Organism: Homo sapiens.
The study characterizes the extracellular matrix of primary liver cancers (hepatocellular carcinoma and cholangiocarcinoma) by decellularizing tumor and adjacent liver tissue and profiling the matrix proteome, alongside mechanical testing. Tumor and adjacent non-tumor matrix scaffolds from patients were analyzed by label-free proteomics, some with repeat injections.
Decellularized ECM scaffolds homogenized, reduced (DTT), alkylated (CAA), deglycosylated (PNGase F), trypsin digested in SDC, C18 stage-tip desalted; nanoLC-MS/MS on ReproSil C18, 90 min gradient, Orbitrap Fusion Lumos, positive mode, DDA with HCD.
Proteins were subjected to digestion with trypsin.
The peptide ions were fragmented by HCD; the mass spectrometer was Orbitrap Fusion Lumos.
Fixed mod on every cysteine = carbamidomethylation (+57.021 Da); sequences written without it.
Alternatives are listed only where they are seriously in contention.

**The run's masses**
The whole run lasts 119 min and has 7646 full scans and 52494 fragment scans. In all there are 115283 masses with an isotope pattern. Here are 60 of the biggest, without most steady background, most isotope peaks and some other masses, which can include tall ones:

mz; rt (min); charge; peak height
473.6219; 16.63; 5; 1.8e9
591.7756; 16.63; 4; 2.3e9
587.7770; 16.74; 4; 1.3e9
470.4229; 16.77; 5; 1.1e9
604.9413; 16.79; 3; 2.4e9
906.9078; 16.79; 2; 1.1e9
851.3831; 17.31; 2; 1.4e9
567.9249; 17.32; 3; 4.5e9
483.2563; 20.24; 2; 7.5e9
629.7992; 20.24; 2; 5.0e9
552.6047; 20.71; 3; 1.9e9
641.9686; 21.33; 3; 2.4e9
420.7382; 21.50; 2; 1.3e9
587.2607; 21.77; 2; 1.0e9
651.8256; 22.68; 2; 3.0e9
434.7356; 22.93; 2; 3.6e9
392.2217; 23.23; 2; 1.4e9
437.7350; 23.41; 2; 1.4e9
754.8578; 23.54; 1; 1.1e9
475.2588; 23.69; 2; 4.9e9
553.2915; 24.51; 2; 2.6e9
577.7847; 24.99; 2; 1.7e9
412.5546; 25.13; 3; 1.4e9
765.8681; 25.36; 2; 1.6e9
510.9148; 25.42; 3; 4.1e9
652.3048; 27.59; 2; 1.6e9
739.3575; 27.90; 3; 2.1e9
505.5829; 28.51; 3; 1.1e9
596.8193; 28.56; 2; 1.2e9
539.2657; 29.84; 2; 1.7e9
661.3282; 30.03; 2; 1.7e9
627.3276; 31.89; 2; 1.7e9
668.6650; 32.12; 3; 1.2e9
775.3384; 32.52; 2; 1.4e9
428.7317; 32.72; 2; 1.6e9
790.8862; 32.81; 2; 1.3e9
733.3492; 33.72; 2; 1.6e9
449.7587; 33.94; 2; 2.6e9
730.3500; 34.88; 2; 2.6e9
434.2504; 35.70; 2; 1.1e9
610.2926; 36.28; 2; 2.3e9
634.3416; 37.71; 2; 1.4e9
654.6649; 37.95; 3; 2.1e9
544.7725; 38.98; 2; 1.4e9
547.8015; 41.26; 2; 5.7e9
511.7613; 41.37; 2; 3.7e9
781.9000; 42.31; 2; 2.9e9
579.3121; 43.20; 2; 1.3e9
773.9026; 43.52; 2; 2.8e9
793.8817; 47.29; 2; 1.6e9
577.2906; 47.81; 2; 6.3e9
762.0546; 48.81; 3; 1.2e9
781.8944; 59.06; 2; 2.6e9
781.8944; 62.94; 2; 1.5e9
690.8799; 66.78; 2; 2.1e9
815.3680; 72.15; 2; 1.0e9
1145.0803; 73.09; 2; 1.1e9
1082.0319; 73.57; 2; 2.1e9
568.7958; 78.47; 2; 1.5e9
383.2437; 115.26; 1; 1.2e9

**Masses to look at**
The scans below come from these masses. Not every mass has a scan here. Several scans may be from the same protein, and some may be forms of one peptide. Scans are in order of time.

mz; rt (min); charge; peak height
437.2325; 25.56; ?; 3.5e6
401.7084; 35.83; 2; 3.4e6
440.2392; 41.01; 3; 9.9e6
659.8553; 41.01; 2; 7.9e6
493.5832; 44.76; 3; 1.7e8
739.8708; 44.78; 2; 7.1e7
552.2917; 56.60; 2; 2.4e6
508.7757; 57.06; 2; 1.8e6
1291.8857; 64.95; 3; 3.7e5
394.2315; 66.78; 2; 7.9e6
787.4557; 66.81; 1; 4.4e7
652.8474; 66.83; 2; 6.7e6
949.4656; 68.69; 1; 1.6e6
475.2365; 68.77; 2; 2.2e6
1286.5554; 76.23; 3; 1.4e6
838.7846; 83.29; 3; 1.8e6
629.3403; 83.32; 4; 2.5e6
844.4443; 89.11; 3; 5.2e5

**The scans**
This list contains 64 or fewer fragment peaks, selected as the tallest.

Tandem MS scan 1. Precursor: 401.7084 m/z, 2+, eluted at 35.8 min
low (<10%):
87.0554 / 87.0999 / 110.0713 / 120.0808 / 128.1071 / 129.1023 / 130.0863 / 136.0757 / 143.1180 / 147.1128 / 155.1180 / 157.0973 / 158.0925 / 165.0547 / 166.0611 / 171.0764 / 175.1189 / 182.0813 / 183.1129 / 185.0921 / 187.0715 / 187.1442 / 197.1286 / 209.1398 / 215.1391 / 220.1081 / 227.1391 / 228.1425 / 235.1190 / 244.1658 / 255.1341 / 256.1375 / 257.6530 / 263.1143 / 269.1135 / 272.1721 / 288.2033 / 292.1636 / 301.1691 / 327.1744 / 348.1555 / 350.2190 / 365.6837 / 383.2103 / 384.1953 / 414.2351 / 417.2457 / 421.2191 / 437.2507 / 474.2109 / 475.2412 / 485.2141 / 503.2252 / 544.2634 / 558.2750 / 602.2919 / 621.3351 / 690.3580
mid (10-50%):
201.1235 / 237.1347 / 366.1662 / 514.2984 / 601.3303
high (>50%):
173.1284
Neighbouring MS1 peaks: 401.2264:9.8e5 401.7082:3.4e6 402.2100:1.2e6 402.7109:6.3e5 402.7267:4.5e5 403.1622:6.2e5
Best hit: SIVHPSY
Probability: 98%
Assigned peaks:
m/z 110.0713: immonium H
m/z 136.0757: immonium Y
m/z 157.0973: int PS-CO
m/z 173.1284: a2
m/z 182.0813: y1
m/z 183.1129: b2-H2O
m/z 185.0921: int PS
m/z 201.1235: b2
m/z 209.1398: int VH-CO
m/z 235.1190: int HP
m/z 237.1347: int VH
m/z 269.1135: y2
m/z 348.1555: y3-H2O
m/z 350.2190: int IVH
m/z 366.1662: y3
m/z 421.2191: int VHPS
m/z 437.2507: b4
m/z 485.2141: y4-H2O
m/z 503.2252: y4
m/z 602.2919: y5
m/z 621.3351: b6

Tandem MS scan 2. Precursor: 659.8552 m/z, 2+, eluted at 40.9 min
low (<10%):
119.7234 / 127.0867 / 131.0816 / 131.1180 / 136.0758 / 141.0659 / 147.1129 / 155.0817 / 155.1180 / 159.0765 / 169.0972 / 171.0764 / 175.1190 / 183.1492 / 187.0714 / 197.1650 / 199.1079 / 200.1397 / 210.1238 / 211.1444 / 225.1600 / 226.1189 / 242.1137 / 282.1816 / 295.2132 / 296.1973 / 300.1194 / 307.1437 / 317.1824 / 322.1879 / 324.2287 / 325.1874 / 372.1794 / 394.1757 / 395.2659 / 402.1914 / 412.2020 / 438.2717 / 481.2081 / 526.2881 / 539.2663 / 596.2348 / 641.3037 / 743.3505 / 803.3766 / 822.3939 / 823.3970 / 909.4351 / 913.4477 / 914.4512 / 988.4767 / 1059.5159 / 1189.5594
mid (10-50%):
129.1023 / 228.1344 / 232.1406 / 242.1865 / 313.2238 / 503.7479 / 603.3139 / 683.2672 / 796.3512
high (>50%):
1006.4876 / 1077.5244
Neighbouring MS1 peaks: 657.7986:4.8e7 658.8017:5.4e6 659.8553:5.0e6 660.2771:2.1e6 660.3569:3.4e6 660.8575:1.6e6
Best hit: LKAPILSDSSCK
Probability: 99%
Assigned peaks:
m/z 129.1023: y1-H2O
m/z 147.1129: y1
m/z 169.0972: int AP
m/z 183.1492: int PI-CO
m/z 200.1397: int KA
m/z 211.1444: int PI
m/z 225.1600: b2-NH3
m/z 242.1865: b2
m/z 282.1816: int API
m/z 295.2132: b3-H2O
m/z 296.1973: b3-NH3
m/z 307.1437: y2
m/z 313.2238: b3
m/z 324.2287: int PIL
m/z 394.1757: y3
m/z 395.2659: int APIL
m/z 481.2081: y4
m/z 503.7479: y9^2+
m/z 526.2881: int PILSD
m/z 539.2663: y10^2+
m/z 596.2348: y5
m/z 603.3139: y11^2+
m/z 683.2672: y6
m/z 796.3512: y7
m/z 909.4351: y8
m/z 988.4767: y9-H2O
m/z 1006.4876: y9
m/z 1059.5159: y10-H2O
m/z 1077.5244: y10

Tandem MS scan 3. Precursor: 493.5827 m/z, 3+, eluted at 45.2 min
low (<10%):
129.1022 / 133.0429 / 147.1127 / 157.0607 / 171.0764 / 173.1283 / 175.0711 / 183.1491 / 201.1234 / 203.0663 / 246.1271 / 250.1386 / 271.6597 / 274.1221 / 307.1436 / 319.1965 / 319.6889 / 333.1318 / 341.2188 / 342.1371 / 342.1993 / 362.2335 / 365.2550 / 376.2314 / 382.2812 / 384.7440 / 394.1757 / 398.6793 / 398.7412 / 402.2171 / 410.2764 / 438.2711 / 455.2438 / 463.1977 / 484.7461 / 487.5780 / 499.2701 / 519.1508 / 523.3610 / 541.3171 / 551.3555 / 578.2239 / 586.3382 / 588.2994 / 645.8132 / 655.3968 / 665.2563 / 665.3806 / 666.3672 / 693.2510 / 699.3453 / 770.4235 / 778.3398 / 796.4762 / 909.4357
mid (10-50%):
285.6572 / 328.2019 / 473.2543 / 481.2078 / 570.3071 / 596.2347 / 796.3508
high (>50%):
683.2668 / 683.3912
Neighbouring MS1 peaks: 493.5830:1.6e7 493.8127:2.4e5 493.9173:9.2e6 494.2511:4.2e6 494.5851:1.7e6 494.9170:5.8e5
Relative to scan 2, the neutral mass is about 160.03 Da heavier. The peaks in common include that scan's y1, y2, y3, y4, y5, y6, y7 and y8. Moved by the same mass: scan 2's b2 to 402.2171 (b3 here), b3 to 473.2543 (b4 here).
Best hit: CLKAPILSDSSCK
Probability: 99%
Assigned peaks:
m/z 129.1022: y1-H2O
m/z 133.0429: a1
m/z 147.1127: y1
m/z 157.0607: int SS-H2O
m/z 173.1283: int LS-CO
m/z 175.0711: int SS
m/z 201.1234: int LS
m/z 203.0663: int SD
m/z 246.1271: a2
m/z 274.1221: b2
m/z 285.6572: b5^2+
m/z 307.1436: y2
m/z 333.1318: y6-H2O^2+
m/z 342.1371: y6^2+
m/z 342.1993: b6^2+
m/z 394.1757: y3
m/z 398.6793: y7^2+
m/z 398.7412: b7^2+
m/z 402.2171: b3
m/z 410.2764: int LKAP
m/z 455.2438: b4-H2O
m/z 463.1977: y4-H2O
m/z 473.2543: b4
m/z 481.2078: y4
m/z 487.5780: parent-H2O^3+
m/z 570.3071: b5
m/z 578.2239: y5-H2O
m/z 596.2347: y5
m/z 655.3968: a6
m/z 665.2563: y6-H2O
m/z 665.3806: b6-H2O
m/z 666.3672: b6-NH3
m/z 683.2668: y6
m/z 683.3912: b6
m/z 778.3398: y7-H2O
m/z 796.3508: y7
m/z 796.4762: b7
m/z 909.4357: y8

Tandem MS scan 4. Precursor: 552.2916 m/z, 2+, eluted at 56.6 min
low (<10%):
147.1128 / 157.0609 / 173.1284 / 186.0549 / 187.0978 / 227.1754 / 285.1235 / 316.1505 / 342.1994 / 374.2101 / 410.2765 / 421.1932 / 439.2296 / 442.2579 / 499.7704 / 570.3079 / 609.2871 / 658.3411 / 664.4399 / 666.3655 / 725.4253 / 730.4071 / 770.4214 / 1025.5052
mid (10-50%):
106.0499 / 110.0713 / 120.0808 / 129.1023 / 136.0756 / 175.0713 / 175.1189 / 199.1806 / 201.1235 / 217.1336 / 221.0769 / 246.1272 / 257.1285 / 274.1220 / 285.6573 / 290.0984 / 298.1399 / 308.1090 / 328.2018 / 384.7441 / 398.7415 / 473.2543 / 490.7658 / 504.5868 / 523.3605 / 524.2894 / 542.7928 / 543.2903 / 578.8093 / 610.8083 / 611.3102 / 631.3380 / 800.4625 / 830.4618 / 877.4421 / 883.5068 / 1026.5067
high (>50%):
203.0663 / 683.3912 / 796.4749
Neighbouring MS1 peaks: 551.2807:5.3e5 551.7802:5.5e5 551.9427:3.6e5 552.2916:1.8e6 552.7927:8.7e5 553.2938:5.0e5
Relative to scan 3, this peptide measures about 375.16 Da lighter. Recurring here: that scan's b2, b4, b5, b5^2+, b6, b6^2+, b7 and b7^2+. Moved by the same mass: that scan's y4 to 106.0499 (y1 here), y5 to 221.0769 (y2 here), y6 to 308.1090 (y3 here), y7 to 421.1932 (y4 here).
Best hit: CLKAPILSDS
Probability: 99%
Assigned peaks:
m/z 106.0499: y1
m/z 173.1284: int LS-CO
m/z 199.1806: int IL-CO
m/z 201.1235: int LS
m/z 203.0663: y2-H2O
m/z 221.0769: y2
m/z 227.1754: int IL
m/z 246.1272: a2
m/z 274.1220: b2
m/z 285.6573: b5^2+
m/z 290.0984: y3-H2O
m/z 298.1399: int LSD-H2O
m/z 308.1090: y3
m/z 316.1505: int LSD
m/z 342.1994: b6^2+
m/z 398.7415: b7^2+
m/z 410.2765: int LKAP
m/z 421.1932: y4
m/z 442.2579: b8^2+
m/z 473.2543: b4
m/z 490.7658: b9-H2O^2+
m/z 499.7704: b9^2+
m/z 543.2903: parent-H2O^2+
m/z 570.3079: b5
m/z 666.3655: b6-NH3
m/z 683.3912: b6
m/z 796.4749: b7
m/z 830.4618: y8
m/z 883.5068: b8

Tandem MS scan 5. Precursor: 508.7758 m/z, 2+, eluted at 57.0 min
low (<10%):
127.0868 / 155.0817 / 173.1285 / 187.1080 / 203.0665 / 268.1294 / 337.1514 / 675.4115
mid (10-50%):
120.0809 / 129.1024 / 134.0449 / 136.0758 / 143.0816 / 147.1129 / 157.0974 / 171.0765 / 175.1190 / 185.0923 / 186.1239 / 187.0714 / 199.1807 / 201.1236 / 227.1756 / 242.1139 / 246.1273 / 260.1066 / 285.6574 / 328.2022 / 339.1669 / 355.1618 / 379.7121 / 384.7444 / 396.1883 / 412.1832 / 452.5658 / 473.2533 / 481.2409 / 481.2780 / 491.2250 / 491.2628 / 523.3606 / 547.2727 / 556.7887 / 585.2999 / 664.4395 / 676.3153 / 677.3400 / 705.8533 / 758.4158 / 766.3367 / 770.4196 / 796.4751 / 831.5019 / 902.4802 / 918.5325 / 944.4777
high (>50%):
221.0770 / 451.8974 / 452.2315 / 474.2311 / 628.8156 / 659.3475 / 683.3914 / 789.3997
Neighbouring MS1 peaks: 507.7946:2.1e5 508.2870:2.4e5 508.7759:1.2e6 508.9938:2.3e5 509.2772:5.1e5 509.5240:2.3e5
Compared with scan 4, the neutral mass is about 87.03 Da lighter. The peaks in common include that scan's b4, b5^2+, b6 and b7. Moved by the same mass: scan 4's y2 to 134.0449 (y1 here), y3 to 221.0770 (y2 here).
Best hit: CLKAPILSD
Probability: 98%
Assigned peaks:
m/z 134.0449: y1
m/z 203.0665: y2-H2O
m/z 221.0770: y2
m/z 246.1273: a2
m/z 285.6574: b5^2+
m/z 473.2533: b4
m/z 683.3914: b6
m/z 796.4751: b7

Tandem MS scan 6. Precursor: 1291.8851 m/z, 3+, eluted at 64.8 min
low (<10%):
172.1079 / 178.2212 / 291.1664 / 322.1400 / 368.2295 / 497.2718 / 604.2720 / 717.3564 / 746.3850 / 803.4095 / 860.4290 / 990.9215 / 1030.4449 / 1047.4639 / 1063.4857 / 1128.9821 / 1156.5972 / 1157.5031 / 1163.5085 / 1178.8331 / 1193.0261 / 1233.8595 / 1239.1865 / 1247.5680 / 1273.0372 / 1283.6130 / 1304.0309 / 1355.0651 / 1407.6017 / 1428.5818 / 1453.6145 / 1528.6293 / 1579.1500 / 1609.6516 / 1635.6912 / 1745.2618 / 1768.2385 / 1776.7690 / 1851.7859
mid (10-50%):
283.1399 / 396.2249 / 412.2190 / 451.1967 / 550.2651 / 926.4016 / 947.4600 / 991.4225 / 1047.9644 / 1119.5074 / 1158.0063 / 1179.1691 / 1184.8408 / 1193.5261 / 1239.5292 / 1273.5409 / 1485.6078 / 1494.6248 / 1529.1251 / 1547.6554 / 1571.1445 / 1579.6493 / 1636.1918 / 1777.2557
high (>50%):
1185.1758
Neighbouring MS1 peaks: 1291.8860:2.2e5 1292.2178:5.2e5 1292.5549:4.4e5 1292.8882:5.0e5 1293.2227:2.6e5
Best hit: SAYPGQITSNM[Dioxidation]FCAGYLEGGKDSCQGDSGGPVVCSGK
Probability: 85%
Could also be: anything else (15%)
Assigned peaks:
m/z 283.1399: int PGQ
m/z 291.1664: y3
m/z 322.1400: b3
m/z 396.2249: int PGQI
m/z 451.1967: y4
m/z 497.2718: int PGQIT
m/z 550.2651: y5
m/z 604.2720: b6
m/z 717.3564: b7
m/z 746.3850: y7
m/z 803.4095: y8
m/z 860.4290: y9
m/z 926.4016: y19^2+
m/z 947.4600: y10
m/z 990.9215: y20^2+
m/z 991.4225: y20^2+ iso1
m/z 1047.4639: y21^2+
m/z 1047.9644: y21^2+ iso1
m/z 1119.5074: y12
m/z 1157.5031: y23^2+
m/z 1158.0063: y23^2+ iso1
m/z 1184.8408: y34^3+
m/z 1185.1758: y34^3+ iso1
m/z 1193.0261: y24^2+
m/z 1193.5261: y24^2+ iso1
m/z 1247.5680: y13
m/z 1273.0372: y25^2+
m/z 1273.5409: y25^2+ iso1
m/z 1407.6017: y14
m/z 1494.6248: y15
m/z 1528.6293: y29^2+
m/z 1529.1251: y29^2+ iso1
m/z 1579.1500: y30^2+
m/z 1579.6493: y30^2+ iso1
m/z 1609.6516: y16
m/z 1635.6912: y31^2+
m/z 1636.1918: y31^2+ iso1
m/z 1768.2385: y34-NH3^2+
m/z 1776.7690: y34^2+
m/z 1851.7859: y19

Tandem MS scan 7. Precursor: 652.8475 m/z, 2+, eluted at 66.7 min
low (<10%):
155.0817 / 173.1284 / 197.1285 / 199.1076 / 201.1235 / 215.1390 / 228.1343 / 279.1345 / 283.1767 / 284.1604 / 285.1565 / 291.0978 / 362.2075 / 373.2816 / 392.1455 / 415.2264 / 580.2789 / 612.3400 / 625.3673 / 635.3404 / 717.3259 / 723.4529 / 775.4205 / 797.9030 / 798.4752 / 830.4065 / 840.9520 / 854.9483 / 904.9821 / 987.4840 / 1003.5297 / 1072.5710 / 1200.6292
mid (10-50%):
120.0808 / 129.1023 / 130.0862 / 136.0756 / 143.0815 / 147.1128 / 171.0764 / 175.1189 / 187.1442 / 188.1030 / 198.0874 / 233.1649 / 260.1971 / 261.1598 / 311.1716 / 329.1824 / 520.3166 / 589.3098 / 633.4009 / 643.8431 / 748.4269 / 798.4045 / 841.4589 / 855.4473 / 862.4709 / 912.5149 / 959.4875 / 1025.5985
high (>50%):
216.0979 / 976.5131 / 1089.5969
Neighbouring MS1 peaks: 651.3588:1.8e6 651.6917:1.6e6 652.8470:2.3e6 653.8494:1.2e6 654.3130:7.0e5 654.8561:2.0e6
Best hit: NTLNNDIM[Oxidation]LIK
Probability: 99%
Assigned peaks:
m/z 129.1023: y1-H2O
m/z 130.0862: y1-NH3
m/z 147.1128: y1
m/z 187.1442: int TL-CO
m/z 188.1030: a2
m/z 197.1285: int TL-H2O
m/z 198.0874: b2-H2O
m/z 215.1390: int TL
m/z 216.0979: b2
m/z 228.1343: int LN
m/z 260.1971: y2
m/z 311.1716: b3-H2O
m/z 329.1824: b3
m/z 373.2816: y3
m/z 520.3166: y4
m/z 633.4009: y5
m/z 643.8431: parent-H2O^2+
m/z 748.4269: y6
m/z 798.4752: y7-CH4SO
m/z 862.4709: y7
m/z 912.5149: y8-CH4SO
m/z 959.4875: y8-NH3
m/z 976.5131: y8
m/z 1025.5985: y9-CH4SO
m/z 1072.5710: y9-NH3
m/z 1089.5969: y9

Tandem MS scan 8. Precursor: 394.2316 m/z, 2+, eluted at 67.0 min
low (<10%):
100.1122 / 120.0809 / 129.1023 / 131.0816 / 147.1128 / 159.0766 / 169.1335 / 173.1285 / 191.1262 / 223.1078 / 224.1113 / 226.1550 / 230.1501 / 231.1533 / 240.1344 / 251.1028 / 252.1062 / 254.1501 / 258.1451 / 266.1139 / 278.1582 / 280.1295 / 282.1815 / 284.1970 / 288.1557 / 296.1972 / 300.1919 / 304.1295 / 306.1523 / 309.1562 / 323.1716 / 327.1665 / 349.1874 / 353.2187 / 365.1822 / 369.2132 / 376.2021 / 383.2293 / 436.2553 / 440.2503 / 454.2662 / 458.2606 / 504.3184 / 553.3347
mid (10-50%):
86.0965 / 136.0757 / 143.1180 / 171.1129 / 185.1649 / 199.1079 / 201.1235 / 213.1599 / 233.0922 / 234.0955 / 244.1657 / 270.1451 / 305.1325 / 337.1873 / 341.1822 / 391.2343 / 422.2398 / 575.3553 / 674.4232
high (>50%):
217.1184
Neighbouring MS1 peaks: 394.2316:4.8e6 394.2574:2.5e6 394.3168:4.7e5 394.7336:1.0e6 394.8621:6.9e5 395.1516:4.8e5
Best hit: VASISLPT
Probability: 95%
Assigned peaks:
m/z 86.0965: immonium L/I
m/z 143.1180: a2
m/z 171.1129: b2
m/z 199.1079: y2-H2O
m/z 217.1184: y2
m/z 230.1501: a3
m/z 240.1344: b3-H2O
m/z 258.1451: b3
m/z 270.1451: int SIS-H2O
m/z 288.1557: int SIS
m/z 353.2187: b4-H2O
m/z 440.2503: b5-H2O
m/z 458.2606: b5
m/z 553.3347: b6-H2O

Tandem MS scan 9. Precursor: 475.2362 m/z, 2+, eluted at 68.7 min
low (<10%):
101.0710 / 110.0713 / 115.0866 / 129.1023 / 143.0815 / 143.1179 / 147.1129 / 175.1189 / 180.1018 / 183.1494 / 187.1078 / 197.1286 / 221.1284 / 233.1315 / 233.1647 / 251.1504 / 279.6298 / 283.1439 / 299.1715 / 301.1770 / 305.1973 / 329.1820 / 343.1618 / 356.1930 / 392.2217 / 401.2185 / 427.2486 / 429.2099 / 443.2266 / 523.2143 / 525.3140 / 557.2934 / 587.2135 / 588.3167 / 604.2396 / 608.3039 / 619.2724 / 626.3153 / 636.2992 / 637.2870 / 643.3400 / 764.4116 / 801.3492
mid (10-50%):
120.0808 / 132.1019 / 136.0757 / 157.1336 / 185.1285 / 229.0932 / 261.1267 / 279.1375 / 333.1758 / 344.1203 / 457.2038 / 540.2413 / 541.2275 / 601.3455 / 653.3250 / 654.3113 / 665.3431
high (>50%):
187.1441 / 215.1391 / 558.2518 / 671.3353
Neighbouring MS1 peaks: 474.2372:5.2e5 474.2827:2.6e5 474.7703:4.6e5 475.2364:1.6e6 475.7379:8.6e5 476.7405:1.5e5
Best hit: TLNNDIM[Oxidation]L
Probability: 99%
Assigned peaks:
m/z 132.1019: y1
m/z 187.1441: a2
m/z 197.1286: b2-H2O
m/z 215.1391: b2
m/z 229.0932: int NN
m/z 261.1267: y2-H2O
m/z 279.1375: y2
m/z 329.1820: b3
m/z 343.1618: int NDI
m/z 344.1203: int NND
m/z 392.2217: y3
m/z 443.2266: b4
m/z 457.2038: int LNND
m/z 540.2413: b5-H2O
m/z 541.2275: b5-NH3
m/z 557.2934: y5-CH4SO
m/z 558.2518: b5
m/z 643.3400: a6
m/z 653.3250: b6-H2O
m/z 654.3113: b6-NH3
m/z 671.3353: b6
m/z 801.3492: b7-NH3

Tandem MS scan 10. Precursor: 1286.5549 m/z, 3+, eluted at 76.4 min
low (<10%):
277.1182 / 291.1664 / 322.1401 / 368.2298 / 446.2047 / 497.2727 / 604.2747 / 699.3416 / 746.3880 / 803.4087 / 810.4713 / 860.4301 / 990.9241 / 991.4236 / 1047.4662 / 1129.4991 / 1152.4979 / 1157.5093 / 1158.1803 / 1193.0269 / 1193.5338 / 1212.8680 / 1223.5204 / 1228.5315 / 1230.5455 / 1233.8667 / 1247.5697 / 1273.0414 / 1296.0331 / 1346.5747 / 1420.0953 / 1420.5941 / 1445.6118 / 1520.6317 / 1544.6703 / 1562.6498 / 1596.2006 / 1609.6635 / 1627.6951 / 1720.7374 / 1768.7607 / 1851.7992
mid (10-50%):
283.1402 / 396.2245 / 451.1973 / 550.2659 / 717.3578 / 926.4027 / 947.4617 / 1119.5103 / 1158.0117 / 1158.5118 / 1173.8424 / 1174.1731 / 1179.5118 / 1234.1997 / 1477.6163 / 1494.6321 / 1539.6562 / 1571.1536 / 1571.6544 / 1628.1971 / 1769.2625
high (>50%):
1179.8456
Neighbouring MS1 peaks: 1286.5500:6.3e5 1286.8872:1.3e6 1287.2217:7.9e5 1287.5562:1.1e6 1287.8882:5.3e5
Relative to scan 6, the neutral mass is about 15.99 Da lighter. The peaks in common include that scan's y16, y19, y19^2+, y20^2+, y21^2+, y23^2+, y24^2+ and y25^2+. Shifted by that mass, divided by the ion's charge: scan 6's y29^2+ to 1520.6317, y30^2+ to 1571.1536, y31^2+ to 1627.6951, y34^2+ to 1768.7607, y34^3+ to 1179.5118.
Best hit: SAYPGQITSNM[Oxidation]FCAGYLEGGKDSCQGDSGGPVVCSGK
Probability: 99%
Assigned peaks:
m/z 283.1402: int PGQ
m/z 291.1664: y3
m/z 322.1401: b3
m/z 396.2245: int PGQI
m/z 446.2047: int YPGQ
m/z 451.1973: y4
m/z 497.2727: int PGQIT
m/z 550.2659: y5
m/z 604.2747: b6
m/z 699.3416: b7-H2O
m/z 717.3578: b7
m/z 746.3880: y7
m/z 803.4087: y8
m/z 860.4301: y9
m/z 926.4027: y19^2+
m/z 947.4617: y10
m/z 990.9241: y20^2+
m/z 991.4236: y20^2+ iso1
m/z 1047.4662: y21^2+
m/z 1119.5103: y12
m/z 1157.5093: y23^2+
m/z 1158.0117: y23^2+ iso1
m/z 1158.5118: y23^2+ iso2
m/z 1179.5118: y34^3+
m/z 1179.8456: y34^3+ iso1
m/z 1193.0269: y24^2+
m/z 1193.5338: y24^2+ iso1
m/z 1230.5455: y13-NH3
m/z 1233.8667: y35^3+
m/z 1234.1997: y35^3+ iso1
m/z 1247.5697: y13
m/z 1273.0414: y25^2+
m/z 1346.5747: y26^2+
m/z 1420.0953: y27^2+
m/z 1420.5941: y27^2+ iso1
m/z 1477.6163: y15-NH3
m/z 1494.6321: y15
m/z 1520.6317: y29^2+
m/z 1562.6498: y30-NH3^2+
m/z 1571.1536: y30^2+
m/z 1571.6544: y30^2+ iso1
m/z 1609.6635: y16
m/z 1627.6951: y31^2+
m/z 1628.1971: y31^2+ iso1
m/z 1720.7374: y17-NH3
m/z 1768.7607: y34^2+
m/z 1769.2625: y34^2+ iso1
m/z 1851.7992: y19

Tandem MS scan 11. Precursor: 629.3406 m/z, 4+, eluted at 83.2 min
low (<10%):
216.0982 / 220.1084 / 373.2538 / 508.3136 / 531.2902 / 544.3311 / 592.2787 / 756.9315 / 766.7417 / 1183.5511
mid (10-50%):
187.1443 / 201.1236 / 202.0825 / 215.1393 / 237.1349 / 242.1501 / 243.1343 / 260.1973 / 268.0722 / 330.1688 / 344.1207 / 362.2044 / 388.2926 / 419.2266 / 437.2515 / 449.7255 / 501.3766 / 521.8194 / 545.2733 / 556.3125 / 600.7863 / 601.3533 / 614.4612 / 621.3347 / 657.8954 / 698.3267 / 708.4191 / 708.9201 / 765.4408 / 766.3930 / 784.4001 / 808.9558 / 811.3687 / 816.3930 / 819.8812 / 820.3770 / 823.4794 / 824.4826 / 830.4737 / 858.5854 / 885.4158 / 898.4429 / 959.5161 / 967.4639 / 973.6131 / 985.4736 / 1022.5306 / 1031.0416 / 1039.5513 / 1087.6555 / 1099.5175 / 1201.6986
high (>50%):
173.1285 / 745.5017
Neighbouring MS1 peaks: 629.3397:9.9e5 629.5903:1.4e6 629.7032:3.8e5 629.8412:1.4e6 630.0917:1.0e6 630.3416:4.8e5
Against scan 1, the neutral mass is about 1711.93 Da heavier. Recurring here: that scan's b2, b4 and b6.
Best hit: SIVHPSYNSNTLNNDIMLIKLK
Probability: 99%
Assigned peaks:
m/z 173.1285: a2
m/z 187.1443: int TL-CO
m/z 201.1236: b2
m/z 202.0825: int NS
m/z 215.1393: int TL
m/z 216.0982: int NT
m/z 237.1349: int VH
m/z 260.1973: y2
m/z 344.1207: int NND
m/z 373.2538: y6^2+
m/z 388.2926: y3
m/z 437.2515: b4
m/z 449.7255: b8^2+
m/z 501.3766: y4
m/z 544.3311: y9^2+
m/z 592.2787: b11-NH3^2+
m/z 600.7863: b11^2+
m/z 601.3533: y10^2+
m/z 614.4612: y5
m/z 621.3347: b6
m/z 657.8954: y11^2+
m/z 708.4191: y12^2+
m/z 708.9201: y12^2+ iso1
m/z 745.5017: y6
m/z 756.9315: y13-NH3^2+
m/z 765.4408: y13^2+
m/z 766.3930: b7-H2O
m/z 784.4001: b7
m/z 808.9558: y14^2+
m/z 819.8812: b15-H2O^2+
m/z 820.3770: b15-NH3^2+
m/z 858.5854: y7
m/z 898.4429: b8
m/z 967.4639: b9-H2O
m/z 973.6131: y8
m/z 985.4736: b9
m/z 1031.0416: y18-NH3^2+
m/z 1039.5513: y18^2+
m/z 1087.6555: y9
m/z 1099.5175: b10
m/z 1201.6986: y10

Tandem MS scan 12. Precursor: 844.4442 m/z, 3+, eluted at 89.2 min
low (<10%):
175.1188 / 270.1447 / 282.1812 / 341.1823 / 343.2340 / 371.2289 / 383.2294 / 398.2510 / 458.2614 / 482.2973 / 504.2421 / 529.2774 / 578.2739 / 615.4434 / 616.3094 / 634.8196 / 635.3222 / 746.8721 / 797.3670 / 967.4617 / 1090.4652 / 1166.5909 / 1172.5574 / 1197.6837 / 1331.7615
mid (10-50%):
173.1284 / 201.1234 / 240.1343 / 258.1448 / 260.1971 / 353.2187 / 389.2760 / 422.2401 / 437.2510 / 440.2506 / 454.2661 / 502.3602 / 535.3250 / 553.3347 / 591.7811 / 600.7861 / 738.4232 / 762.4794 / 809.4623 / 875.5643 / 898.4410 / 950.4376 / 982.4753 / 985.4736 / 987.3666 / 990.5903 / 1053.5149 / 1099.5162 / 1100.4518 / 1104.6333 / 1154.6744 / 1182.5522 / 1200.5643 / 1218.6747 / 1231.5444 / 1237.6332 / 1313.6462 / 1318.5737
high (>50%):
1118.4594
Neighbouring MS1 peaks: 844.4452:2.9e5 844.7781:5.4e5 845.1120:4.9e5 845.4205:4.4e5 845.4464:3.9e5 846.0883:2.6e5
Best hit: no peptide assigned

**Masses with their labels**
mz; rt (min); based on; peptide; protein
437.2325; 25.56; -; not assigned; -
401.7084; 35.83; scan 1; SIVHPSY; PRSS1 of Bos taurus, a contaminant
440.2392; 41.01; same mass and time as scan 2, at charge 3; LKAPILSDSSCK; PRSS1 of Bos taurus, a contaminant
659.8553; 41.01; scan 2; LKAPILSDSSCK; PRSS1 of Bos taurus, a contaminant
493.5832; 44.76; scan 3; CLKAPILSDSSCK; PRSS1 of Bos taurus, a contaminant
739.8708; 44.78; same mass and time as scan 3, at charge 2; CLKAPILSDSSCK; PRSS1 of Bos taurus, a contaminant
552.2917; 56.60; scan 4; CLKAPILSDS; PRSS1 of Bos taurus, a contaminant
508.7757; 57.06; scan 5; CLKAPILSD; PRSS1 of Bos taurus, a contaminant
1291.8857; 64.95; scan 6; SAYPGQITSNM[Dioxidation]FCAGYLEGGKDSCQGDSGGPVVCSGK; PRSS1 of Bos taurus, a contaminant
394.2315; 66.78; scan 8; VASISLPT; PRSS1 of Bos taurus, a contaminant
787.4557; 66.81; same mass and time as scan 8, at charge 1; VASISLPT; PRSS1 of Bos taurus, a contaminant
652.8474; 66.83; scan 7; NTLNNDIM[Oxidation]LIK; PRSS1 of Bos taurus, a contaminant
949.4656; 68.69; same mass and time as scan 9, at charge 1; TLNNDIM[Oxidation]L; PRSS1 of Bos taurus, a contaminant
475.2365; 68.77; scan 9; TLNNDIM[Oxidation]L; PRSS1 of Bos taurus, a contaminant
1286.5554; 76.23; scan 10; SAYPGQITSNM[Oxidation]FCAGYLEGGKDSCQGDSGGPVVCSGK; PRSS1 of Bos taurus, a contaminant
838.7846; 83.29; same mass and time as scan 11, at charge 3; SIVHPSYNSNTLNNDIMLIKLK; PRSS1 of Bos taurus, a contaminant
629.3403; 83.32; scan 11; SIVHPSYNSNTLNNDIMLIKLK; PRSS1 of Bos taurus, a contaminant
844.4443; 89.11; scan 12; not assigned; -

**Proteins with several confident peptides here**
- Scans 1, 2, 3, 4, 5, 6, 7, 8, 9, 10 and 11: 10 peptides of Serine protease 1 (PRSS1, P00760, Bos taurus), a common contaminant. These scans cover residues 93-114, 123-130 and 160-209 of its 246 residues.